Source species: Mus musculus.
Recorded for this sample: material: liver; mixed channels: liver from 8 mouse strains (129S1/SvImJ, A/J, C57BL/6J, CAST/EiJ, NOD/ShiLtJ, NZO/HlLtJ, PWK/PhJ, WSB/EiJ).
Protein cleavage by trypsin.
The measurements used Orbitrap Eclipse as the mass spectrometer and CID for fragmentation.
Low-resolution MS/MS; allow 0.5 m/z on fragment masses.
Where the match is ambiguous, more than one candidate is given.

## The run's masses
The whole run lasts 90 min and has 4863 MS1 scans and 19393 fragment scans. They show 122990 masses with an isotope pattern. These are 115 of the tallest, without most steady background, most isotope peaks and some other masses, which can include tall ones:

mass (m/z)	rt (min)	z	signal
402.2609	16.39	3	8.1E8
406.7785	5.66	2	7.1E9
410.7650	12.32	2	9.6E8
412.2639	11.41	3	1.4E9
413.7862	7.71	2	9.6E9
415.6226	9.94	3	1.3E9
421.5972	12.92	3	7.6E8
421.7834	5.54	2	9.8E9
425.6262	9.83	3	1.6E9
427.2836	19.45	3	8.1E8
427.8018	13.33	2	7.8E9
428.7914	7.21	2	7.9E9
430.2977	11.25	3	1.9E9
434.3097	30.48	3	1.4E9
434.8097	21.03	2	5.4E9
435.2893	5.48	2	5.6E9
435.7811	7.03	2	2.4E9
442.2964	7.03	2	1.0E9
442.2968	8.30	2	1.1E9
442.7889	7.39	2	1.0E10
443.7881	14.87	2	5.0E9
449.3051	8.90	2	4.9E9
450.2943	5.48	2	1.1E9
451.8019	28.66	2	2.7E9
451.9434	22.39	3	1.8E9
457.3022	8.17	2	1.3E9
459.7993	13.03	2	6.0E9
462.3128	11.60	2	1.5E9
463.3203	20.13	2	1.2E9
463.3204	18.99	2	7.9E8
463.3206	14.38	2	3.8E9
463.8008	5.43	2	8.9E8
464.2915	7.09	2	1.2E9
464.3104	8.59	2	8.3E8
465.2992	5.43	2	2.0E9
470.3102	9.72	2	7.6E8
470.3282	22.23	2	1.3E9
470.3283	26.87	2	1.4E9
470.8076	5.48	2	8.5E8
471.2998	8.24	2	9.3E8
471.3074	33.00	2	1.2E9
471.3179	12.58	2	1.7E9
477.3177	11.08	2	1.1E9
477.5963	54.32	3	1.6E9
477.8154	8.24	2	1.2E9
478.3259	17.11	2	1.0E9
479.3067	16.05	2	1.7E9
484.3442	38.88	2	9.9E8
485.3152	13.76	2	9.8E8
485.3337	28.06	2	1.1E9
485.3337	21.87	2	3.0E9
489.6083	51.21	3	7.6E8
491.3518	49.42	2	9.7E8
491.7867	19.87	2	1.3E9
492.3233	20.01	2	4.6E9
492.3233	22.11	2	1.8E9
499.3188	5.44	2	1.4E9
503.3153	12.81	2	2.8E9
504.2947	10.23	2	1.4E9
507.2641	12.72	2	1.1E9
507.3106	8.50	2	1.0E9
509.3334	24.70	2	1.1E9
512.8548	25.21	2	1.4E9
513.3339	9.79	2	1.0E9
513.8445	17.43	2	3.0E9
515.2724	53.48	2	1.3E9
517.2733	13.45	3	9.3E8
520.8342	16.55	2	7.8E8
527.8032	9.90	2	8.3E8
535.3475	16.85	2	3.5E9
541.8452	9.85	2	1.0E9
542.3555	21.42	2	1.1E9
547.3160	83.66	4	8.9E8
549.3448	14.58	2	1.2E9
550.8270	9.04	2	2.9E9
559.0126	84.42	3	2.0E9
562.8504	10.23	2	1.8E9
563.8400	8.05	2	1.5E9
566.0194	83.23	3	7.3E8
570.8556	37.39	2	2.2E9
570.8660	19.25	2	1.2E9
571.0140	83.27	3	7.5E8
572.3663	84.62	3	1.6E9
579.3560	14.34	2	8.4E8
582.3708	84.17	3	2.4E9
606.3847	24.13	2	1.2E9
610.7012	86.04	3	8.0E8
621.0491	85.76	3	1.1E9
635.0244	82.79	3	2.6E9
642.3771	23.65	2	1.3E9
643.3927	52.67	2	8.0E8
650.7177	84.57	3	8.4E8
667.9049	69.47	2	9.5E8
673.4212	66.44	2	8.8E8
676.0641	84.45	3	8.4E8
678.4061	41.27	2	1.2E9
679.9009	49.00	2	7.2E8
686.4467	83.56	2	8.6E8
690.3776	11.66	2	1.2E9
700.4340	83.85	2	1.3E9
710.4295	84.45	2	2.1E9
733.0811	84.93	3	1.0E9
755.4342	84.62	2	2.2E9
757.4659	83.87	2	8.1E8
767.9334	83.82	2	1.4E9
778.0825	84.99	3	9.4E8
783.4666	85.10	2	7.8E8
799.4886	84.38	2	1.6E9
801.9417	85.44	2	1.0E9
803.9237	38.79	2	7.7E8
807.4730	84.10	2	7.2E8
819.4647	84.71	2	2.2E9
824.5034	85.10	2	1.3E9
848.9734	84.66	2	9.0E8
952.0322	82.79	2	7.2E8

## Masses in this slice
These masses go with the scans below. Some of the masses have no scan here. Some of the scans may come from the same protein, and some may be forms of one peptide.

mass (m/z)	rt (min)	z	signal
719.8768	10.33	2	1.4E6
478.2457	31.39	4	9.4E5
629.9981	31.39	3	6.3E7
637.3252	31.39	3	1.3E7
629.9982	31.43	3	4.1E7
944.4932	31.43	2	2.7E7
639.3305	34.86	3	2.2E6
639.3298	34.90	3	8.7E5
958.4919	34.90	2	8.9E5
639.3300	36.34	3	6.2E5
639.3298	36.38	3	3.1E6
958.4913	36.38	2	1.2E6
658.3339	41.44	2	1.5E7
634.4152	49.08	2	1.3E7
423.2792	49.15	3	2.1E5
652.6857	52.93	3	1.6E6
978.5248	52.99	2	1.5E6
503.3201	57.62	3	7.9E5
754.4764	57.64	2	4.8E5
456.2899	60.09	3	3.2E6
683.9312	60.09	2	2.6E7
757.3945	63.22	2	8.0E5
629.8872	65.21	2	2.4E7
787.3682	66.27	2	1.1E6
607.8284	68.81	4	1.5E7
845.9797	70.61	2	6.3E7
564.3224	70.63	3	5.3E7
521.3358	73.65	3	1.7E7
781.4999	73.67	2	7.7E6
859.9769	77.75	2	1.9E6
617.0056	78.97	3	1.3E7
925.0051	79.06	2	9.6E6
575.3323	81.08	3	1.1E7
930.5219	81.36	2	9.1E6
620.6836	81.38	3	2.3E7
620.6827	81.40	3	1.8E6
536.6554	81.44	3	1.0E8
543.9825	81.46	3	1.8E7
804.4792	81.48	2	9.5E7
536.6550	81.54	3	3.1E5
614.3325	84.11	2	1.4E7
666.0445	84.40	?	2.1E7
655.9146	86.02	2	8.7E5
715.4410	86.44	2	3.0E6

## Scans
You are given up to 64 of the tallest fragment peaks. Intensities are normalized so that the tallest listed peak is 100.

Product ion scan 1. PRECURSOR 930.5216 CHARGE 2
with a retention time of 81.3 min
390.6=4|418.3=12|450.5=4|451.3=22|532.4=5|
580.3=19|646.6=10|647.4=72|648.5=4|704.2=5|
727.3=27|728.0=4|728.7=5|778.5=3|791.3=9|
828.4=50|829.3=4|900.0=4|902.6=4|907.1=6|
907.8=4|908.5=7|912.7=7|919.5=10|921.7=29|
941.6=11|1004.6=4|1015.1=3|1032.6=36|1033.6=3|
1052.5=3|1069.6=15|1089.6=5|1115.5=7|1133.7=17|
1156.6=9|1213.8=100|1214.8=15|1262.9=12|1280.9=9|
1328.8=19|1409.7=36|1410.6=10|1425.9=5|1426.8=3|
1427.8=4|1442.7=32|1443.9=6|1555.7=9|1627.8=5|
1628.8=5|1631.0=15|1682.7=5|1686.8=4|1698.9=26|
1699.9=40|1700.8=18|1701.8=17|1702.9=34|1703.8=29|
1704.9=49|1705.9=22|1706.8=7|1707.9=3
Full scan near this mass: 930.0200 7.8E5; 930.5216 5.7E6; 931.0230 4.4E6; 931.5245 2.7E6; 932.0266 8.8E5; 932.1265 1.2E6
Putative peptide: (+304.21)-LNDGSQITFEK(+304.21)
How sure: confident, 99%
Ion assignments: 418.3 (b1), 451.3 (y1), 532.4 (b2), 580.3 (y2), 647.4 (b3), 648.5 (b3 isotope), 727.3 (y3), 828.4 (y4), 829.3 (y4 isotope), 919.5 (b6), 921.7 (p-H2O++), 941.6 (y5), 1004.6 (a7), 1032.6 (b7), 1033.6 (b7 isotope), 1052.5 (y6-NH3), 1069.6 (y6), 1115.5 (b8-H2O), 1133.7 (b8), 1156.6 (y7), 1213.8 (y8), 1214.8 (y8 isotope), 1328.8 (y9), 1409.7 (b10), 1410.6 (b10 isotope), 1442.7 (y10), 1443.9 (y10 isotope)

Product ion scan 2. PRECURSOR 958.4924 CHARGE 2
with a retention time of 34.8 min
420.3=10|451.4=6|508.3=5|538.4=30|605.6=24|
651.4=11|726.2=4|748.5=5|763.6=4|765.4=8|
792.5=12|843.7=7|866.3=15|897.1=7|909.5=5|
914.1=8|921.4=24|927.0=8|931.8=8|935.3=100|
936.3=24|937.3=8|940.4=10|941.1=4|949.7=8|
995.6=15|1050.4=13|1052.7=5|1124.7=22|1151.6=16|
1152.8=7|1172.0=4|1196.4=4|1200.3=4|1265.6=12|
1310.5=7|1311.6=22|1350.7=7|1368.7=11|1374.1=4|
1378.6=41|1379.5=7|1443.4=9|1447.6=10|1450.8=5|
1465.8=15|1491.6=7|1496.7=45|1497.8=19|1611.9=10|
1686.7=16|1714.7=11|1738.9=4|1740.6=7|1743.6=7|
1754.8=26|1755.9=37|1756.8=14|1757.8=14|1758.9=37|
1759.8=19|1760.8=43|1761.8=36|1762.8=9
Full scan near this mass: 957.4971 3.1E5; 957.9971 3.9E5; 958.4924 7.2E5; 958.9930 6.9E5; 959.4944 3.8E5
Putative peptide: (+304.21)-DGAS(+27.99)EEETNLSK(+304.21)
How sure: probable, 85%
Lower-ranked matches: something else (unlikely, 15%)
Ion assignments: 420.3 (b1), 451.4 (y1), 538.4 (y2), 651.4 (y3), 748.5 (y4-NH3), 765.4 (y4), 792.5 (b5), 921.4 (b6), 949.7 (p-H2O++), 995.6 (y6), 1050.4 (b7), 1124.7 (y7), 1151.6 (b8), 1152.8 (b8 isotope), 1265.6 (b9), 1368.7 (y9), 1378.6 (b10), 1379.5 (b10 isotope), 1447.6 (b11-H2O), 1465.8 (b11), 1496.7 (y11), 1497.8 (y11 isotope)

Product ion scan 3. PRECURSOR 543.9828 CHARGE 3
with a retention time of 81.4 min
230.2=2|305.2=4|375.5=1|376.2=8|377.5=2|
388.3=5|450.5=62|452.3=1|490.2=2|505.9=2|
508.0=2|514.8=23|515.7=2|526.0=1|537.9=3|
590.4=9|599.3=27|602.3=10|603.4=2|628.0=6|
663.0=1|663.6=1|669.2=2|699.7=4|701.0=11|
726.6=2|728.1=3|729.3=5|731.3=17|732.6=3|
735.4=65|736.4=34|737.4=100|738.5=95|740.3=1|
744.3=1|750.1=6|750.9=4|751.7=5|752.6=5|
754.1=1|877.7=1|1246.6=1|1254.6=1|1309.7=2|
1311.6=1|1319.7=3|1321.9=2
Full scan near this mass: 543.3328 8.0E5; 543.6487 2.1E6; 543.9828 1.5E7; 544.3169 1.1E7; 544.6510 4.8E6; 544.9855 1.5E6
Putative peptide: unassigned

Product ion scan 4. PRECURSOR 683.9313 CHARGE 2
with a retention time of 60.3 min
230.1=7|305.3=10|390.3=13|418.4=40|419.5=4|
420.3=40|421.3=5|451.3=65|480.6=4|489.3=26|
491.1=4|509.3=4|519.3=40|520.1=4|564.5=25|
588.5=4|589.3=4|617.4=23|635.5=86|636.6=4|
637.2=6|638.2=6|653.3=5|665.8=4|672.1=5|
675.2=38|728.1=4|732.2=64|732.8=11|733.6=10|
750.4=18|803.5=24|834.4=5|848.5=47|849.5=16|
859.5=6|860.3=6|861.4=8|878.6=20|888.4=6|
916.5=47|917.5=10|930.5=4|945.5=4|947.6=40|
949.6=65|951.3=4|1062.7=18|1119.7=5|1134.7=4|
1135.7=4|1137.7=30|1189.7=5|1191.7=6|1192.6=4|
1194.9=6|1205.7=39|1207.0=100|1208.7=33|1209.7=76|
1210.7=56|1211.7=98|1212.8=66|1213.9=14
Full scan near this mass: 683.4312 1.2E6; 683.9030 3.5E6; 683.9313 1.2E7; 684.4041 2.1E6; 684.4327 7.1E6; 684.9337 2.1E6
Putative peptide: (+304.21)-LAQDALK(+304.21)
How sure: confident, 98%
Ion assignments: 390.3 (a1), 418.4 (b1), 419.5 (b1 isotope), 451.3 (y1), 489.3 (b2), 564.5 (y2), 617.4 (b3), 635.5 (y3), 636.6 (y3 isotope), 675.2 (p-H2O++), 732.2 (b4), 750.4 (y4), 803.5 (b5), 861.4 (y5-NH3), 878.6 (y5), 916.5 (b6), 917.5 (b6 isotope), 949.6 (y6)

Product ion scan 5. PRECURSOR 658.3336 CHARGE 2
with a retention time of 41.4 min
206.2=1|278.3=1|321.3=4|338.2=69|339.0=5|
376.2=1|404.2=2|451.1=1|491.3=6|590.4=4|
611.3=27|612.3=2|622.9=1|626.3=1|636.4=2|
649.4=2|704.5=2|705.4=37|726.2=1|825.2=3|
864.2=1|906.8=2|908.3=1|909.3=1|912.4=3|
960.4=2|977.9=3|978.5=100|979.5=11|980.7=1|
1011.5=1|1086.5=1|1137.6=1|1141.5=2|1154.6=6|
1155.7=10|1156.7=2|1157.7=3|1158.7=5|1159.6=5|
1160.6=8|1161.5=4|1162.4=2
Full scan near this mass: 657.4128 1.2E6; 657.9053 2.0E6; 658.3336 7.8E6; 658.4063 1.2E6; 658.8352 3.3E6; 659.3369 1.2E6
Putative peptide: (+304.21)-WVDGTDYR
How sure: confident, 99%
Ion assignments: 321.3 (y2-NH3), 338.2 (y2), 491.3 (b1), 590.4 (b2), 611.3 (y5), 612.3 (y5 isotope), 649.4 (p-H2O++), 705.4 (b3), 825.2 (y7), 978.5 (b6), 979.5 (b6 isotope), 1141.5 (b7)

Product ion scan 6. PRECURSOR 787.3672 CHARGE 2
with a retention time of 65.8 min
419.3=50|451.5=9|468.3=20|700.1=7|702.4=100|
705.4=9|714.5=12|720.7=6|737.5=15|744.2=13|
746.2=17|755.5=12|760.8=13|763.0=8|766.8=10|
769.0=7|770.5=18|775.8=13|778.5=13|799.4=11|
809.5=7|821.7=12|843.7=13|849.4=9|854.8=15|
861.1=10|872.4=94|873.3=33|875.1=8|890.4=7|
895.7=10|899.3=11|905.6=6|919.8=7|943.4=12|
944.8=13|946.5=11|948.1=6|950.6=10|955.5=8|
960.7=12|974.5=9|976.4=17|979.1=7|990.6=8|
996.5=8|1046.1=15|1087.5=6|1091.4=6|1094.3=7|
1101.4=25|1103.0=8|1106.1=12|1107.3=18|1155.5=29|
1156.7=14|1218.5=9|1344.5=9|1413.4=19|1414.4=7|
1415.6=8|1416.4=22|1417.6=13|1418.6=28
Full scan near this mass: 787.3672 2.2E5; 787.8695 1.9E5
Putative peptide: (+304.21)-YTMGDAPDFD(-18.01)R
How sure: possible, 55%
Lower-ranked matches: something else (possible, 45%)
Ion assignments: 419.3 (y3), 468.3 (b1), 702.4 (y6), 778.5 (p-H2O++), 799.4 (y7-H2O), 872.4 (b5), 873.3 (b5 isotope), 943.4 (b6), 1155.5 (b8), 1156.7 (b8 isotope)

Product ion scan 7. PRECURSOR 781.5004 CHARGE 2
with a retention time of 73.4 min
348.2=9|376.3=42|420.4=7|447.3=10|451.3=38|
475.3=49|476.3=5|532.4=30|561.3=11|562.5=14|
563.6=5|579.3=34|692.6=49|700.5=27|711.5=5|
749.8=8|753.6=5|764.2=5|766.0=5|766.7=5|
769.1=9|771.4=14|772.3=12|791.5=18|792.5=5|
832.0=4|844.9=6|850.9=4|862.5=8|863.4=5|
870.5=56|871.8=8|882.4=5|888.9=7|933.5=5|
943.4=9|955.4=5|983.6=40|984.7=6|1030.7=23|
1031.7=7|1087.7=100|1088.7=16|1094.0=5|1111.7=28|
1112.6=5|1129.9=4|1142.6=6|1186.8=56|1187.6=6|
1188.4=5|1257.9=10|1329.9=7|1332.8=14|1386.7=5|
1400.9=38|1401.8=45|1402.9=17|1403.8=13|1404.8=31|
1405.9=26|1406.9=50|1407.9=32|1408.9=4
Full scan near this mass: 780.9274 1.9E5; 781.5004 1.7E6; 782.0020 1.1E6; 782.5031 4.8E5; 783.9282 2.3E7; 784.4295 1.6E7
Putative peptide: (+304.21)-AVGPAAVIQK(+304.21)
How sure: confident, 99%
Ion assignments: 348.2 (a1), 376.3 (b1), 447.3 (a2), 451.3 (y1), 475.3 (b2), 476.3 (b2 isotope), 532.4 (b3), 561.3 (y2-H2O), 579.3 (y2), 692.6 (y3), 700.5 (b5), 771.4 (b6), 791.5 (y4), 792.5 (y4 isotope), 862.5 (y5), 863.4 (y5 isotope), 870.5 (b7), 933.5 (y6), 983.6 (b8), 984.7 (b8 isotope), 1030.7 (y7), 1031.7 (y7 isotope), 1087.7 (y8), 1088.7 (y8 isotope), 1111.7 (b9), 1112.6 (b9 isotope), 1186.8 (y9)

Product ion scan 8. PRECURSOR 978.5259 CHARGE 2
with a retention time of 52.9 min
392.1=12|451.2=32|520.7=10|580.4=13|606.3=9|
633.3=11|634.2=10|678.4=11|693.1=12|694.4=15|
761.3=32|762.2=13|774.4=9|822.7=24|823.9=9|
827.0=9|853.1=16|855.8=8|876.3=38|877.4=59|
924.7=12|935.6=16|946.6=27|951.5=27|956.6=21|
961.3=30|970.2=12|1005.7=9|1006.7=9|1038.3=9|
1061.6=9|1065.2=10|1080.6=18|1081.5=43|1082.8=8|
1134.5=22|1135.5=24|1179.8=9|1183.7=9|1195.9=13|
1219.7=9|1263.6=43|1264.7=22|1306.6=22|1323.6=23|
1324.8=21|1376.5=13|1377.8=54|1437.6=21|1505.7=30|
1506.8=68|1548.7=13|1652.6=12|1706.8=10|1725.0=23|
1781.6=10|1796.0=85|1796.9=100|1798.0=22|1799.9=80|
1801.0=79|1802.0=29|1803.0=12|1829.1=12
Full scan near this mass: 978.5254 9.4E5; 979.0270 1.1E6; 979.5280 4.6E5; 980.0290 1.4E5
Putative peptide: (+304.21)-SQLQDEEELEK(+304.21)
How sure: confident, 99%
Ion assignments: 392.1 (b1), 451.2 (y1), 580.4 (y2), 633.3 (b3), 761.3 (b4), 762.2 (b4 isotope), 876.3 (b5), 951.5 (y5), 1080.6 (y6), 1134.5 (b7), 1263.6 (b8), 1264.7 (b8 isotope), 1323.6 (y8), 1324.8 (y8 isotope), 1376.5 (b9), 1505.7 (b10)

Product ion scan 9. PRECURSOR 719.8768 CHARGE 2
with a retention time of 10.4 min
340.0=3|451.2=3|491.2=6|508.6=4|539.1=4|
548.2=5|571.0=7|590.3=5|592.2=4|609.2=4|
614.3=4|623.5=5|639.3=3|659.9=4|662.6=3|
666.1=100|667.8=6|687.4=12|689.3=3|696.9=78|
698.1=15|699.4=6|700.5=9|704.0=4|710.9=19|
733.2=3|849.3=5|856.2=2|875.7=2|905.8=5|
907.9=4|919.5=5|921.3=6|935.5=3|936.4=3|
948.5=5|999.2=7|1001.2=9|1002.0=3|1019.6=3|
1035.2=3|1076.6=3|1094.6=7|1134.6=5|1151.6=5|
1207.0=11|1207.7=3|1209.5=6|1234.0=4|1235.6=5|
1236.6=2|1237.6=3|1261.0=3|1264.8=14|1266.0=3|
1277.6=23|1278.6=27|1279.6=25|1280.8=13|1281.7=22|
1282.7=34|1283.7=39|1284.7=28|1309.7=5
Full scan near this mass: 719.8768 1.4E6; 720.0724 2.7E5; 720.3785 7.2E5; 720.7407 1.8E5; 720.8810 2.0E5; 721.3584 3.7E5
Putative peptide: (+304.21)-S(+27.99)ATEQSGTGIR
How sure: possible, 40%
Lower-ranked matches: something else (possible, 60%)
Ion assignments: 491.2 (b2), 590.3 (y6), 700.5 (y7-H2O), 710.9 (p-H2O++), 919.5 (b6-NH3), 948.5 (y9), 1019.6 (y10), 1076.6 (b8-H2O), 1094.6 (b8), 1134.6 (b9-NH3), 1151.6 (b9), 1264.8 (b10), 1266.0 (b10 isotope)

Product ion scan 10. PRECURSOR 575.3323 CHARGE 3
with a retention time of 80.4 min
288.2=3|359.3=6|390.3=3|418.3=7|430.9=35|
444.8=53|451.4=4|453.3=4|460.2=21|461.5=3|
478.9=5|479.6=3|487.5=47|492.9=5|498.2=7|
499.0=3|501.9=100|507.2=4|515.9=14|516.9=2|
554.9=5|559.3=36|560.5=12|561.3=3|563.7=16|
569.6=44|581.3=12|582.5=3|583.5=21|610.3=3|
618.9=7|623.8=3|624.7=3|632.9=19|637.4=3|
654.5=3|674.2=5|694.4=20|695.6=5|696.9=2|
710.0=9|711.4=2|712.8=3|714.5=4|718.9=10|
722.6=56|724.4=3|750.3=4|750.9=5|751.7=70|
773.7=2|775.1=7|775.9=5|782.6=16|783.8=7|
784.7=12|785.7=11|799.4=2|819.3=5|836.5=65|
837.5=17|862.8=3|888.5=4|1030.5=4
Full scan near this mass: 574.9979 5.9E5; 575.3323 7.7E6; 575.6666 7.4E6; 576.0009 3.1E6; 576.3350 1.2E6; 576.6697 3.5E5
Putative peptide: (+304.21)-LYLGHNYVTAIR
How sure: confident, 99%
Ion assignments: 288.2 (y2), 359.3 (y3), 390.3 (a1), 418.3 (b1), 444.8 (b5++), 460.2 (y4), 487.5 (y8++), 501.9 (b6++), 515.9 (y9++), 559.3 (y5), 560.5 (y5 isotope), 569.6 (p-H2O+++), 581.3 (b2), 583.5 (b7++), 632.9 (b8++), 694.4 (b3), 695.6 (b3 isotope), 710.0 (b10-H2O++), 718.9 (b10++), 722.6 (y6), 836.5 (y7), 837.5 (y7 isotope), 888.5 (b5), 1030.5 (y9)

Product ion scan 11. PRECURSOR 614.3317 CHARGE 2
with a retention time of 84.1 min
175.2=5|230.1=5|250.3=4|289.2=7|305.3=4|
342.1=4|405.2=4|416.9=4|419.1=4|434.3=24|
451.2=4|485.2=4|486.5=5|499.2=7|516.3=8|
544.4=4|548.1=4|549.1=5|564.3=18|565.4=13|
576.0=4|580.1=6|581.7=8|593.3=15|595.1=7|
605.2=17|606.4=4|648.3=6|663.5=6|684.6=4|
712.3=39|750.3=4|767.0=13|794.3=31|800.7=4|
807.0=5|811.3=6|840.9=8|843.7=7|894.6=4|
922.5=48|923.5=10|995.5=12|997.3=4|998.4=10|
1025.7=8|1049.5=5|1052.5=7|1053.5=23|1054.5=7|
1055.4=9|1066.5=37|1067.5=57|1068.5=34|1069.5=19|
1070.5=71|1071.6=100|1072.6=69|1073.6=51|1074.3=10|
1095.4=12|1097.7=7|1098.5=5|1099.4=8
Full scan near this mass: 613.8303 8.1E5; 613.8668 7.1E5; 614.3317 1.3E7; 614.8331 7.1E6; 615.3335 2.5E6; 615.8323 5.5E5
Putative peptide: (+304.21)-EMFPIMR
How sure: confident, 98%
Ion assignments: 175.2 (y1), 289.2 (y2-NH3), 419.1 (y3), 434.3 (b1), 499.2 (y4-NH3), 516.3 (y4), 605.2 (p-H2O++), 712.3 (b3), 794.3 (y6), 894.6 (a5), 922.5 (b5), 923.5 (b5 isotope), 1053.5 (b6), 1054.5 (b6 isotope)

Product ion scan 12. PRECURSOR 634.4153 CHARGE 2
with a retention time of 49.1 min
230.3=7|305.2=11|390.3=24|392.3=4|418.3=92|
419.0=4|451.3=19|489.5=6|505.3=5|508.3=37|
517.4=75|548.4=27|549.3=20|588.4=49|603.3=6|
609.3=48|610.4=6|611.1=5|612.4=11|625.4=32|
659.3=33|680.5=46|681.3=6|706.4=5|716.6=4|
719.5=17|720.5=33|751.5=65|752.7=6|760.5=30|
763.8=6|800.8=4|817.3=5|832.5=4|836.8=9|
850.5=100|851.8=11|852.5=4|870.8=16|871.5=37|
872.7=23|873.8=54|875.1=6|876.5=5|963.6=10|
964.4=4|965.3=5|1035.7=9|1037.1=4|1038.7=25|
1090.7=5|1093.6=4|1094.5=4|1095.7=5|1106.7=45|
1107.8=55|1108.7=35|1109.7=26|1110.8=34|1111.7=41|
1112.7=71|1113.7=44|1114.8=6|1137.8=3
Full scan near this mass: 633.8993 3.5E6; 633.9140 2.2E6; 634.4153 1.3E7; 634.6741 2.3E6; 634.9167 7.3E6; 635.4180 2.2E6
Putative peptide: (+304.21)-LVAATGK(+304.21)
How sure: confident, 99%
Ion assignments: 390.3 (a1), 418.3 (b1), 451.3 (y1), 489.5 (a2), 508.3 (y2), 517.4 (b2), 588.4 (b3), 609.3 (y3), 610.4 (y3 isotope), 625.4 (p-H2O++), 659.3 (b4), 680.5 (y4), 681.3 (y4 isotope), 751.5 (y5), 760.5 (b5), 832.5 (y6-H2O), 850.5 (y6)

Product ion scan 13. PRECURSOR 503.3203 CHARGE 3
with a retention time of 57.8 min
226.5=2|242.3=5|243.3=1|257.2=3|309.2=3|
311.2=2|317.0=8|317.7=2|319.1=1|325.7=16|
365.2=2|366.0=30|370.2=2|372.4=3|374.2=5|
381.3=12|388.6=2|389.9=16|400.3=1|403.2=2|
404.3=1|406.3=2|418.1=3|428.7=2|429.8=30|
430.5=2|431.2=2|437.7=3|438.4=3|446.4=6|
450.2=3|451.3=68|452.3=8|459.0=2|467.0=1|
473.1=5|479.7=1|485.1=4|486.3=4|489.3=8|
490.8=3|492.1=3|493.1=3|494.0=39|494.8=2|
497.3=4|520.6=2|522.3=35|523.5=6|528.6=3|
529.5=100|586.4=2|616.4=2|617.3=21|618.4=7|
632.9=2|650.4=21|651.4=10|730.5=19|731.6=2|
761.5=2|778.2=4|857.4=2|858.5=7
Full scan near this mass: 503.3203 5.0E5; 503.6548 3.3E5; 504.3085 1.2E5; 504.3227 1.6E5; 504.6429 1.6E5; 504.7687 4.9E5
Putative peptide: (+304.21)-LAQIQQAK(+304.21)
How sure: confident, 99%
Ion assignments: 325.7 (y3++), 366.0 (b4++), 381.3 (y4-NH3++), 389.9 (y4++), 429.8 (b5++), 446.4 (y5++), 451.3 (y1), 452.3 (y1 isotope), 489.3 (b2), 494.0 (b6++), 522.3 (y2), 529.5 (b7++), 617.3 (b3), 618.4 (b3 isotope), 650.4 (y3), 651.4 (y3 isotope), 730.5 (b4), 731.6 (b4 isotope), 858.5 (b5)

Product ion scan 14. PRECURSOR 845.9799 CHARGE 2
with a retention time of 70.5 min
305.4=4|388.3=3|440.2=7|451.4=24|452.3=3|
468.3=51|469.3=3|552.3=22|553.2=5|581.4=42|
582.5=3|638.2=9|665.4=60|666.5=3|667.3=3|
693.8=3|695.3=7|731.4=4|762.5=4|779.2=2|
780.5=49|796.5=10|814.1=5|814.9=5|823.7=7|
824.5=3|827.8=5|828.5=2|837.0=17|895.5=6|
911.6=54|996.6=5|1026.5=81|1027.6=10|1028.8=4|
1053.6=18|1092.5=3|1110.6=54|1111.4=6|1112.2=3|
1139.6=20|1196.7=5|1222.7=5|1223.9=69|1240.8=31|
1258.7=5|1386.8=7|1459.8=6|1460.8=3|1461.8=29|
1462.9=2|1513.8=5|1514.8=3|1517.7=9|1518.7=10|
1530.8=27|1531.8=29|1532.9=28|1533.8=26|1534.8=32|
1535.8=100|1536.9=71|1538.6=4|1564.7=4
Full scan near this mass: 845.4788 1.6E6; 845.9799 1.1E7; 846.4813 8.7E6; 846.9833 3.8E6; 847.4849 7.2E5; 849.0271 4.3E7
Putative peptide: (+304.21)-YLGGTDDLTK(+304.21)
How sure: confident, 99%
Ion assignments: 440.2 (a1), 451.4 (y1), 452.3 (y1 isotope), 468.3 (b1), 469.3 (b1 isotope), 552.3 (y2), 553.2 (y2 isotope), 581.4 (b2), 582.5 (b2 isotope), 638.2 (b3), 665.4 (y3), 666.5 (y3 isotope), 695.3 (b4), 762.5 (y4-H2O), 780.5 (y4), 796.5 (b5), 837.0 (p-H2O++), 895.5 (y5), 911.6 (b6), 996.6 (y6), 1026.5 (b7), 1027.6 (b7 isotope), 1053.6 (y7), 1092.5 (y8-H2O), 1110.6 (y8), 1111.4 (y8 isotope), 1139.6 (b8), 1222.7 (b9-H2O), 1223.9 (y9), 1240.8 (b9)

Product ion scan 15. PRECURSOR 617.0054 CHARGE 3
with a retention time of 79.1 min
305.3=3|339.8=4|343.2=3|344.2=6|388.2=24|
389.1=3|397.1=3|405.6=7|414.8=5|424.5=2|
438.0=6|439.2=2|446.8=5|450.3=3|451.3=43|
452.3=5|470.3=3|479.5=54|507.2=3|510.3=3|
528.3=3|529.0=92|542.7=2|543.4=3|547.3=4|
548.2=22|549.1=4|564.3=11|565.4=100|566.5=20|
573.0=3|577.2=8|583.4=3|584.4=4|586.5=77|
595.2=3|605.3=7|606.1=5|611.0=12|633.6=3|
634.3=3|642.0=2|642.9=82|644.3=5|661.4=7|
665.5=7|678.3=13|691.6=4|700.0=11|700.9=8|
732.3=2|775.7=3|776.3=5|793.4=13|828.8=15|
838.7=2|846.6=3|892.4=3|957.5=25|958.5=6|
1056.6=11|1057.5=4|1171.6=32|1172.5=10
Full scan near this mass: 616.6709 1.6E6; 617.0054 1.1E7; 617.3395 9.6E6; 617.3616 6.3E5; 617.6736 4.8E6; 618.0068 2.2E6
Putative peptide: (+304.21)-MQTYEVDLNK(+304.21)
How sure: confident, 99%
Ion assignments: 446.8 (y5++), 451.3 (y1), 452.3 (y1 isotope), 479.5 (b5++), 529.0 (b6++), 564.3 (b2), 565.4 (y2), 566.5 (y2 isotope), 586.5 (b7++), 611.0 (p-H2O+++), 642.9 (b8++), 661.4 (y3-NH3), 665.5 (b3), 678.3 (y3), 700.0 (b9++), 793.4 (y4), 892.4 (y5), 957.5 (b5), 958.5 (b5 isotope), 1056.6 (b6), 1057.5 (b6 isotope), 1171.6 (b7), 1172.5 (b7 isotope)

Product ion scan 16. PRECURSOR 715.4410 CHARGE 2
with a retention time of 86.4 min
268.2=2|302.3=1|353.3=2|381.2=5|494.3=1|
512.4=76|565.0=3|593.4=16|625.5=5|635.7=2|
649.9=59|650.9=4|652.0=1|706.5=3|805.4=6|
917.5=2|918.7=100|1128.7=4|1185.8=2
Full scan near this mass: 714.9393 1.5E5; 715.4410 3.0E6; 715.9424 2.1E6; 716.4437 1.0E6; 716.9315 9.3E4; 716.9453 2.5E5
Putative peptide: (+304.21)-SAGWVIPIGLL
How sure: confident, 99%
Ion assignments: 302.3 (y3), 512.4 (y5), 593.4 (b9++), 625.5 (y6), 805.4 (b5), 918.7 (b6), 1128.7 (b8), 1185.8 (b9)

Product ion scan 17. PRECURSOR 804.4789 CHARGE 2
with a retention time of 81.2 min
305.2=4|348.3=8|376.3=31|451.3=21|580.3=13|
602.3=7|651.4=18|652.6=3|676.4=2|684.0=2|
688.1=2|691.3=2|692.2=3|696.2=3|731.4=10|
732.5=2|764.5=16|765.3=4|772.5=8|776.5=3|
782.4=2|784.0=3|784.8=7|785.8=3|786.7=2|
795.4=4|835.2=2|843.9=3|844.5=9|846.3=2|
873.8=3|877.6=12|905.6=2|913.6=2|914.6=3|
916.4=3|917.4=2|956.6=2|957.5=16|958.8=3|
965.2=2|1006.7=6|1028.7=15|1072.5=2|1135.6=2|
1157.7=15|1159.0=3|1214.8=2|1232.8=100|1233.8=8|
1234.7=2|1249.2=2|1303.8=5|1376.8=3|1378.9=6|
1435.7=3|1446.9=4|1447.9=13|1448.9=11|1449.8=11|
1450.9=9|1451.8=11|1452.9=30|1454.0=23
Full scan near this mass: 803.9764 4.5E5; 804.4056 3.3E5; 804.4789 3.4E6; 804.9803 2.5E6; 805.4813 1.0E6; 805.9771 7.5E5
Putative peptide: (+304.21)-APEEILAEK(+304.21)
How sure: confident, 99%
Ion assignments: 348.3 (a1), 376.3 (b1), 451.3 (y1), 580.3 (y2), 602.3 (b3), 651.4 (y3), 731.4 (b4), 732.5 (b4 isotope), 764.5 (y4), 765.3 (y4 isotope), 795.4 (p-H2O++), 844.5 (b5), 877.6 (y5), 957.5 (b6), 1006.7 (y6), 1028.7 (b7), 1157.7 (b8), 1214.8 (y8-H2O), 1232.8 (y8), 1233.8 (y8 isotope)

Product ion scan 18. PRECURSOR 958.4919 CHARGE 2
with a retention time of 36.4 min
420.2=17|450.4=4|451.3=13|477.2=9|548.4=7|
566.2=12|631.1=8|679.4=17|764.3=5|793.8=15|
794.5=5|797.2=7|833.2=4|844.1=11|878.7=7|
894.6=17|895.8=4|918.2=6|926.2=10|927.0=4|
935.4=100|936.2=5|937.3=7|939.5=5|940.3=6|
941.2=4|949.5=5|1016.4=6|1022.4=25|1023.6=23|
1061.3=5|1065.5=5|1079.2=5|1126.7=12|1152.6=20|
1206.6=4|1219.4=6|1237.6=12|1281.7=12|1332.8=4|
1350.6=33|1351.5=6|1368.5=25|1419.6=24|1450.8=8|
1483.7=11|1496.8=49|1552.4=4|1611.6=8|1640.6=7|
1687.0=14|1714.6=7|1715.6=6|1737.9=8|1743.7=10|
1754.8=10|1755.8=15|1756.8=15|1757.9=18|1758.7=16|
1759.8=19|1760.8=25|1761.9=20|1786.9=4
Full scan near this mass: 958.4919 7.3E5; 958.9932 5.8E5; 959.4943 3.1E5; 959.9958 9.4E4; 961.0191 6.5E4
The same precursor as scan 2, but 2 min later. A modification may sit on another residue here, which would move the fragments between the two sites. Shared peaks include scan 2's b1, y1, y9 and y11.
Putative peptide: (+304.21)-DGASEEETNLS(+27.99)K(+304.21)
How sure: probable, 90%
Ion assignments: 420.2 (b1), 451.3 (y1), 477.2 (b2), 566.2 (y2), 679.4 (y3), 764.3 (b5), 894.6 (y5), 949.5 (p-H2O++), 1022.4 (b7), 1023.6 (y6), 1152.6 (y7), 1219.4 (b9-H2O), 1237.6 (b9), 1281.7 (y8), 1350.6 (b10), 1351.5 (b10 isotope), 1368.5 (y9), 1496.8 (y11)

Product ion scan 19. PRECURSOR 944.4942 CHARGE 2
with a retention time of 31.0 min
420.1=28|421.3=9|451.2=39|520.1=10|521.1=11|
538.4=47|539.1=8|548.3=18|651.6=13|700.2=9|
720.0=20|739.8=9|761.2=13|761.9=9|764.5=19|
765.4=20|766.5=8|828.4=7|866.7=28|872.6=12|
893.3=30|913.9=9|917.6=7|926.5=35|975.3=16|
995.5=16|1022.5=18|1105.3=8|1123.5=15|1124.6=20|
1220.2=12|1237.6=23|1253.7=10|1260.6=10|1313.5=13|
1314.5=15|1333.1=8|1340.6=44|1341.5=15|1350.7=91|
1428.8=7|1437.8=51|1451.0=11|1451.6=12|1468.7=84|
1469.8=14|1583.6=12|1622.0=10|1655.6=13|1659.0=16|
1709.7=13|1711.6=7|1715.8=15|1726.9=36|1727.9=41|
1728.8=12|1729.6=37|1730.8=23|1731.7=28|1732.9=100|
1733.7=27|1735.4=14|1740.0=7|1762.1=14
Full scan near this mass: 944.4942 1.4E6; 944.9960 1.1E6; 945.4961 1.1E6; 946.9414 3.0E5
Against scan 18, this peptide measures about 28.00 Da lighter. Shared peaks include that scan's b1, b5, b7, b9, b10 and y1. Shifted by that mass: scan 18's y2 to 538.4, y3 to 651.6, y5 to 866.7, y6 to 995.5, y7 to 1124.6.
Putative peptide: (+304.21)-DGASEEETNLSK(+304.21)
How sure: confident, 99%
Ion assignments: 420.1 (b1), 451.2 (y1), 538.4 (y2), 548.3 (b3), 651.6 (y3), 764.5 (b5), 765.4 (y4), 766.5 (y4 isotope), 866.7 (y5), 893.3 (b6), 995.5 (y6), 1022.5 (b7), 1105.3 (b8-H2O), 1123.5 (b8), 1124.6 (y7), 1237.6 (b9), 1253.7 (y8), 1340.6 (y9), 1341.5 (y9 isotope), 1350.7 (b10), 1437.8 (b11), 1451.6 (y11-NH3), 1468.7 (y11), 1469.8 (y11 isotope)

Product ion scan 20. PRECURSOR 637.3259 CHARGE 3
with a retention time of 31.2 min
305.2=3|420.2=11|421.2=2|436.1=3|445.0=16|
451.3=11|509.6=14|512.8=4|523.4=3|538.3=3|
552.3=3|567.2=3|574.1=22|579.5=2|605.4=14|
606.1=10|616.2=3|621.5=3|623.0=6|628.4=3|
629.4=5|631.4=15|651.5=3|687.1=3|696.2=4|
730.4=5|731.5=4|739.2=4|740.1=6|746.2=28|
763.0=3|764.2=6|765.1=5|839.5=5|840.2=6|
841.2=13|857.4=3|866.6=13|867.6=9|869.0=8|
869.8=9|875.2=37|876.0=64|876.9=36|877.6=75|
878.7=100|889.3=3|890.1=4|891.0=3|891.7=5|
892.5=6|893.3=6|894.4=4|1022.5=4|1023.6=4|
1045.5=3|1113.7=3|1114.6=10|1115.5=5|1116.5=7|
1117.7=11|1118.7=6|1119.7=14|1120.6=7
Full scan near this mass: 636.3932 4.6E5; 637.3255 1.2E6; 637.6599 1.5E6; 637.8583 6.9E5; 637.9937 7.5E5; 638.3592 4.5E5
Compared with scan 19, the neutral mass is about 21.98 Da heavier. Shared peaks include that scan's b1, b5, b6, y1, y2, y3 and y5.
Putative peptide: (+304.21)-DGASEEETNLSK(+304.21) with a sodium ion in place of a proton (+21.982 Da) (unlocalised)
How sure: probable, 90%
Ion assignments: 420.2 (b1), 421.2 (b1 isotope), 451.3 (y1), 509.6 (y6++), 538.3 (y2), 574.1 (y7++), 631.4 (p-H2O+++), 651.5 (y3), 730.4 (b11++), 746.2 (y11++), 764.2 (b5), 866.6 (y5), 867.6 (y5 isotope), 893.3 (b6), 894.4 (b6 isotope)

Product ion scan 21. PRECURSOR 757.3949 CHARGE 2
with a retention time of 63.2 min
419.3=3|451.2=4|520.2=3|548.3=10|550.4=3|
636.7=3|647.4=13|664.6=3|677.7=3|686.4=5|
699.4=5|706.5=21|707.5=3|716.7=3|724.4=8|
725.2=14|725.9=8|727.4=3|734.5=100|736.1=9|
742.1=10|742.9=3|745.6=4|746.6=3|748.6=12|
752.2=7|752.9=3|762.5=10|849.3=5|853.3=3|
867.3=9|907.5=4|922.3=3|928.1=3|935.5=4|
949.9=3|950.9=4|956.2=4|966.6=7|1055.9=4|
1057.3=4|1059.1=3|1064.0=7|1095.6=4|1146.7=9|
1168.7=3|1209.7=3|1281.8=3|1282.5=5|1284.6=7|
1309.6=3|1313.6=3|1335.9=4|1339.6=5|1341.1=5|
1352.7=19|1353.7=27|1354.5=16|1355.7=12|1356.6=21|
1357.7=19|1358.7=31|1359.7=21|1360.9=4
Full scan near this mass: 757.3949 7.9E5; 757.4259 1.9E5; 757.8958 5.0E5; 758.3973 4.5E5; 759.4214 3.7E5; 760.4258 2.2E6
Putative peptide: (+304.21)-NEVDSTLT(+27.99)FR
How sure: probable, 85%
Lower-ranked matches: something else (unlikely, 15%)
Ion assignments: 419.3 (b1), 451.2 (y3), 520.2 (a2), 548.3 (b2), 647.4 (b3), 734.5 (a4), 745.6 (b4-NH3), 748.6 (p-H2O++), 762.5 (b4), 867.3 (y7), 966.6 (y8), 1095.6 (y9), 1339.6 (b9)

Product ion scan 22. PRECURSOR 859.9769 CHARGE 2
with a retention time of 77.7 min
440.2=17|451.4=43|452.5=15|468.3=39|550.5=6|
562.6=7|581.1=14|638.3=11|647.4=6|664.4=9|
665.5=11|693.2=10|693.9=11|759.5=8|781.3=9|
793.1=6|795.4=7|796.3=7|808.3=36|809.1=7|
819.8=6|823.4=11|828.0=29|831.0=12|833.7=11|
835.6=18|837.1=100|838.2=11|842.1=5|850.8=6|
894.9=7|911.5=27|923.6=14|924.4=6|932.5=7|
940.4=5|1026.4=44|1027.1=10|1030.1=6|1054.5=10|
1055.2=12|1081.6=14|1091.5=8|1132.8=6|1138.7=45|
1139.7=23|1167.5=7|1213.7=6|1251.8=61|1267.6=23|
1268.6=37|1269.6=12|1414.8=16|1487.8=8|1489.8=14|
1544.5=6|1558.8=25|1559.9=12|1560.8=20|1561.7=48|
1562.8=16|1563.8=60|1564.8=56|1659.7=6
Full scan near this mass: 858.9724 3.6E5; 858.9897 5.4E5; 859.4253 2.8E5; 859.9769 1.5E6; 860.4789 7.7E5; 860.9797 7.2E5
Relative to scan 14, the neutral mass is about 27.99 Da heavier. Recurring here: that scan's b1, b3, b5, b6, b7 and y1. Moved by the same mass: that scan's b9 to 1268.6, y4 to 808.3, y5 to 923.6, y7 to 1081.6, y8 to 1138.7.
Putative peptide: (+304.21)-YLGGTDDLT(+27.99)K(+304.21)
How sure: probable, 90%
Ion assignments: 440.2 (a1), 451.4 (y1), 452.5 (y1 isotope), 468.3 (b1), 562.6 (y2-H2O), 638.3 (b3), 796.3 (b5), 808.3 (y4), 809.1 (y4 isotope), 911.5 (b6), 923.6 (y5), 924.4 (y5 isotope), 1026.4 (b7), 1081.6 (y7), 1138.7 (y8), 1251.8 (y9), 1268.6 (b9), 1269.6 (b9 isotope)

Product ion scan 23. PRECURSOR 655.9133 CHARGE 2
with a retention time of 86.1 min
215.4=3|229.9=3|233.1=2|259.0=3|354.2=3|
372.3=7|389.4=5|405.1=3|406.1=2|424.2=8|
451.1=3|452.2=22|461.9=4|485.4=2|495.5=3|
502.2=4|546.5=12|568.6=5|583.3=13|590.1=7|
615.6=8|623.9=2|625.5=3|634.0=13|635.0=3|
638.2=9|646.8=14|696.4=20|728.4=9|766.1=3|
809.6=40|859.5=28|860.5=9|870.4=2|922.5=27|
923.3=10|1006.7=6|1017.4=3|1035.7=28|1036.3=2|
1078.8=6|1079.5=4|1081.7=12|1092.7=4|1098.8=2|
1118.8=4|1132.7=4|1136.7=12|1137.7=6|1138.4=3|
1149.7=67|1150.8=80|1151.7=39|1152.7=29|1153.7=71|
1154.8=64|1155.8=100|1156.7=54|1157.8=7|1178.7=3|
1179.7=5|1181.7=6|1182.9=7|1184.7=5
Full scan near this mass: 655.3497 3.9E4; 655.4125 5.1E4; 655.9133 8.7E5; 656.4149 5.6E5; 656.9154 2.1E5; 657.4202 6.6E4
Putative peptide: (+304.21)-FMILLLTR
How sure: confident, 99%
Ion assignments: 259.0 (y2-NH3), 389.4 (y3), 424.2 (a1), 452.2 (b1), 485.4 (y4-NH3), 502.2 (y4), 583.3 (b2), 615.6 (y5), 646.8 (p-H2O++), 696.4 (b3), 728.4 (y6), 809.6 (b4), 859.5 (y7), 860.5 (y7 isotope), 922.5 (b5), 923.3 (b5 isotope), 1035.7 (b6), 1136.7 (b7), 1137.7 (b7 isotope)

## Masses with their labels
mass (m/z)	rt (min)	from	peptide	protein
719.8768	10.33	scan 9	(+304.21)-S(+27.99)ATEQSGTGIR (only a guess)	Aifm1, if the peptide is right
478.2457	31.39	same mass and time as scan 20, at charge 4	(+304.21)-DGASEEETNLSK(+304.21) with a sodium ion in place of a proton (+21.982 Da); the site is not settled	Ces1d
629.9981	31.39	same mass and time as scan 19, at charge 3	(+304.21)-DGASEEETNLSK(+304.21)	Ces1d
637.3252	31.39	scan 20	(+304.21)-DGASEEETNLSK(+304.21) with a sodium ion in place of a proton (+21.982 Da); the site is not settled	Ces1d
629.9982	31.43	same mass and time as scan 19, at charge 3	(+304.21)-DGASEEETNLSK(+304.21)	Ces1d
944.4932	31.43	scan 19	(+304.21)-DGASEEETNLSK(+304.21)	Ces1d
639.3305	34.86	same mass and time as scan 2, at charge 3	(+304.21)-DGAS(+27.99)EEETNLSK(+304.21)	Ces1d
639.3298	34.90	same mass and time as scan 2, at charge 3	(+304.21)-DGAS(+27.99)EEETNLSK(+304.21)	Ces1d
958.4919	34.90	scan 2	(+304.21)-DGAS(+27.99)EEETNLSK(+304.21)	Ces1d
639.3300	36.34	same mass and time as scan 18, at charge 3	(+304.21)-DGASEEETNLS(+27.99)K(+304.21)	Ces1d
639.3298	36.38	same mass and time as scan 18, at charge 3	(+304.21)-DGASEEETNLS(+27.99)K(+304.21)	Ces1d
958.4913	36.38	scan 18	(+304.21)-DGASEEETNLS(+27.99)K(+304.21)	Ces1d
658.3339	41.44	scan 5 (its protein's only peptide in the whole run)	(+304.21)-WVDGTDYR	Asgr2 (rests on one peptide)
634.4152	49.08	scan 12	(+304.21)-LVAATGK(+304.21)	Decr2
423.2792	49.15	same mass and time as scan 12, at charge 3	(+304.21)-LVAATGK(+304.21)	Decr2
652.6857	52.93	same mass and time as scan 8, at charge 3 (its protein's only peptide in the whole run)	(+304.21)-SQLQDEEELEK(+304.21)	Cyp4a12b (rests on one peptide)
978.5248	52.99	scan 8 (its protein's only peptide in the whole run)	(+304.21)-SQLQDEEELEK(+304.21)	Cyp4a12b (rests on one peptide)
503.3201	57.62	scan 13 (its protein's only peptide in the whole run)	(+304.21)-LAQIQQAK(+304.21)	Stau1 (rests on one peptide)
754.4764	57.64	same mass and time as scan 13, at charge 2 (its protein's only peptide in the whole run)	(+304.21)-LAQIQQAK(+304.21)	Stau1 (rests on one peptide)
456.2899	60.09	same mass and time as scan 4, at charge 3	(+304.21)-LAQDALK(+304.21)	Cyp1a2 (or a close relative)
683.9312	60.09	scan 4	(+304.21)-LAQDALK(+304.21)	Cyp1a2 (or a close relative)
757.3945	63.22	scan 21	(+304.21)-NEVDSTLT(+27.99)FR	Sdhb
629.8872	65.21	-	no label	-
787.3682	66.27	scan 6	(+304.21)-YTMGDAPDFD(-18.01)R (uncertain)	Gstm1, if the peptide is right
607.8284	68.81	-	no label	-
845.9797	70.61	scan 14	(+304.21)-YLGGTDDLTK(+304.21)	Ces1d
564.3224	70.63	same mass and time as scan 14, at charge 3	(+304.21)-YLGGTDDLTK(+304.21)	Ces1d
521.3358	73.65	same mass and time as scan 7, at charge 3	(+304.21)-AVGPAAVIQK(+304.21)	Amdhd1
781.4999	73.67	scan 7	(+304.21)-AVGPAAVIQK(+304.21)	Amdhd1
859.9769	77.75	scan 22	(+304.21)-YLGGTDDLT(+27.99)K(+304.21)	Ces1d
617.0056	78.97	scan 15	(+304.21)-MQTYEVDLNK(+304.21)	Sdhb
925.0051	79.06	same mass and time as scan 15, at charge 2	(+304.21)-MQTYEVDLNK(+304.21)	Sdhb
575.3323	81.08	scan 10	(+304.21)-LYLGHNYVTAIR	Tf
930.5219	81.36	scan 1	(+304.21)-LNDGSQITFEK(+304.21)	Aifm1
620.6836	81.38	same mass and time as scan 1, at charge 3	(+304.21)-LNDGSQITFEK(+304.21)	Aifm1
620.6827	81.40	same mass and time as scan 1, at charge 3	(+304.21)-LNDGSQITFEK(+304.21)	Aifm1
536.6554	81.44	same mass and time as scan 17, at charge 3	(+304.21)-APEEILAEK(+304.21)	Ces1d (or a close relative)
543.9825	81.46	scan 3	no label	-
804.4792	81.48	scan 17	(+304.21)-APEEILAEK(+304.21)	Ces1d (or a close relative)
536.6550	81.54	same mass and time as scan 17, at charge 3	(+304.21)-APEEILAEK(+304.21)	Ces1d (or a close relative)
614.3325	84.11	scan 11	(+304.21)-EMFPIMR	Cyp3a25
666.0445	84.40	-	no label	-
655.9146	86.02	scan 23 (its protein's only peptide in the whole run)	(+304.21)-FMILLLTR	Gimap4 (rests on one peptide)
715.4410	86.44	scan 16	(+304.21)-SAGWVIPIGLL	Tf

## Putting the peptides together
- Scans 2, 14, 17, 18, 19, 20 and 22: 3 peptides of Carboxylesterase 1D (Ces1d, Q8VCT4). These scans cover residues 330-338, 401-410 and 481-492 of its 565 residues. 1 of the peptides could also come from a close relative.
- Scans 10 and 16: 2 peptides of Serotransferrin (Tf, Q921I1). These scans cover residues 144-154 and 332-343 of its 697 residues.
- Scans 15 and 21: 2 peptides of Succinate dehydrogenase [ubiquinone] iron-sulfur subunit, mitochondrial (Sdhb, Q9CQA3). These scans cover residues 60-69 and 83-92 of its 282 residues.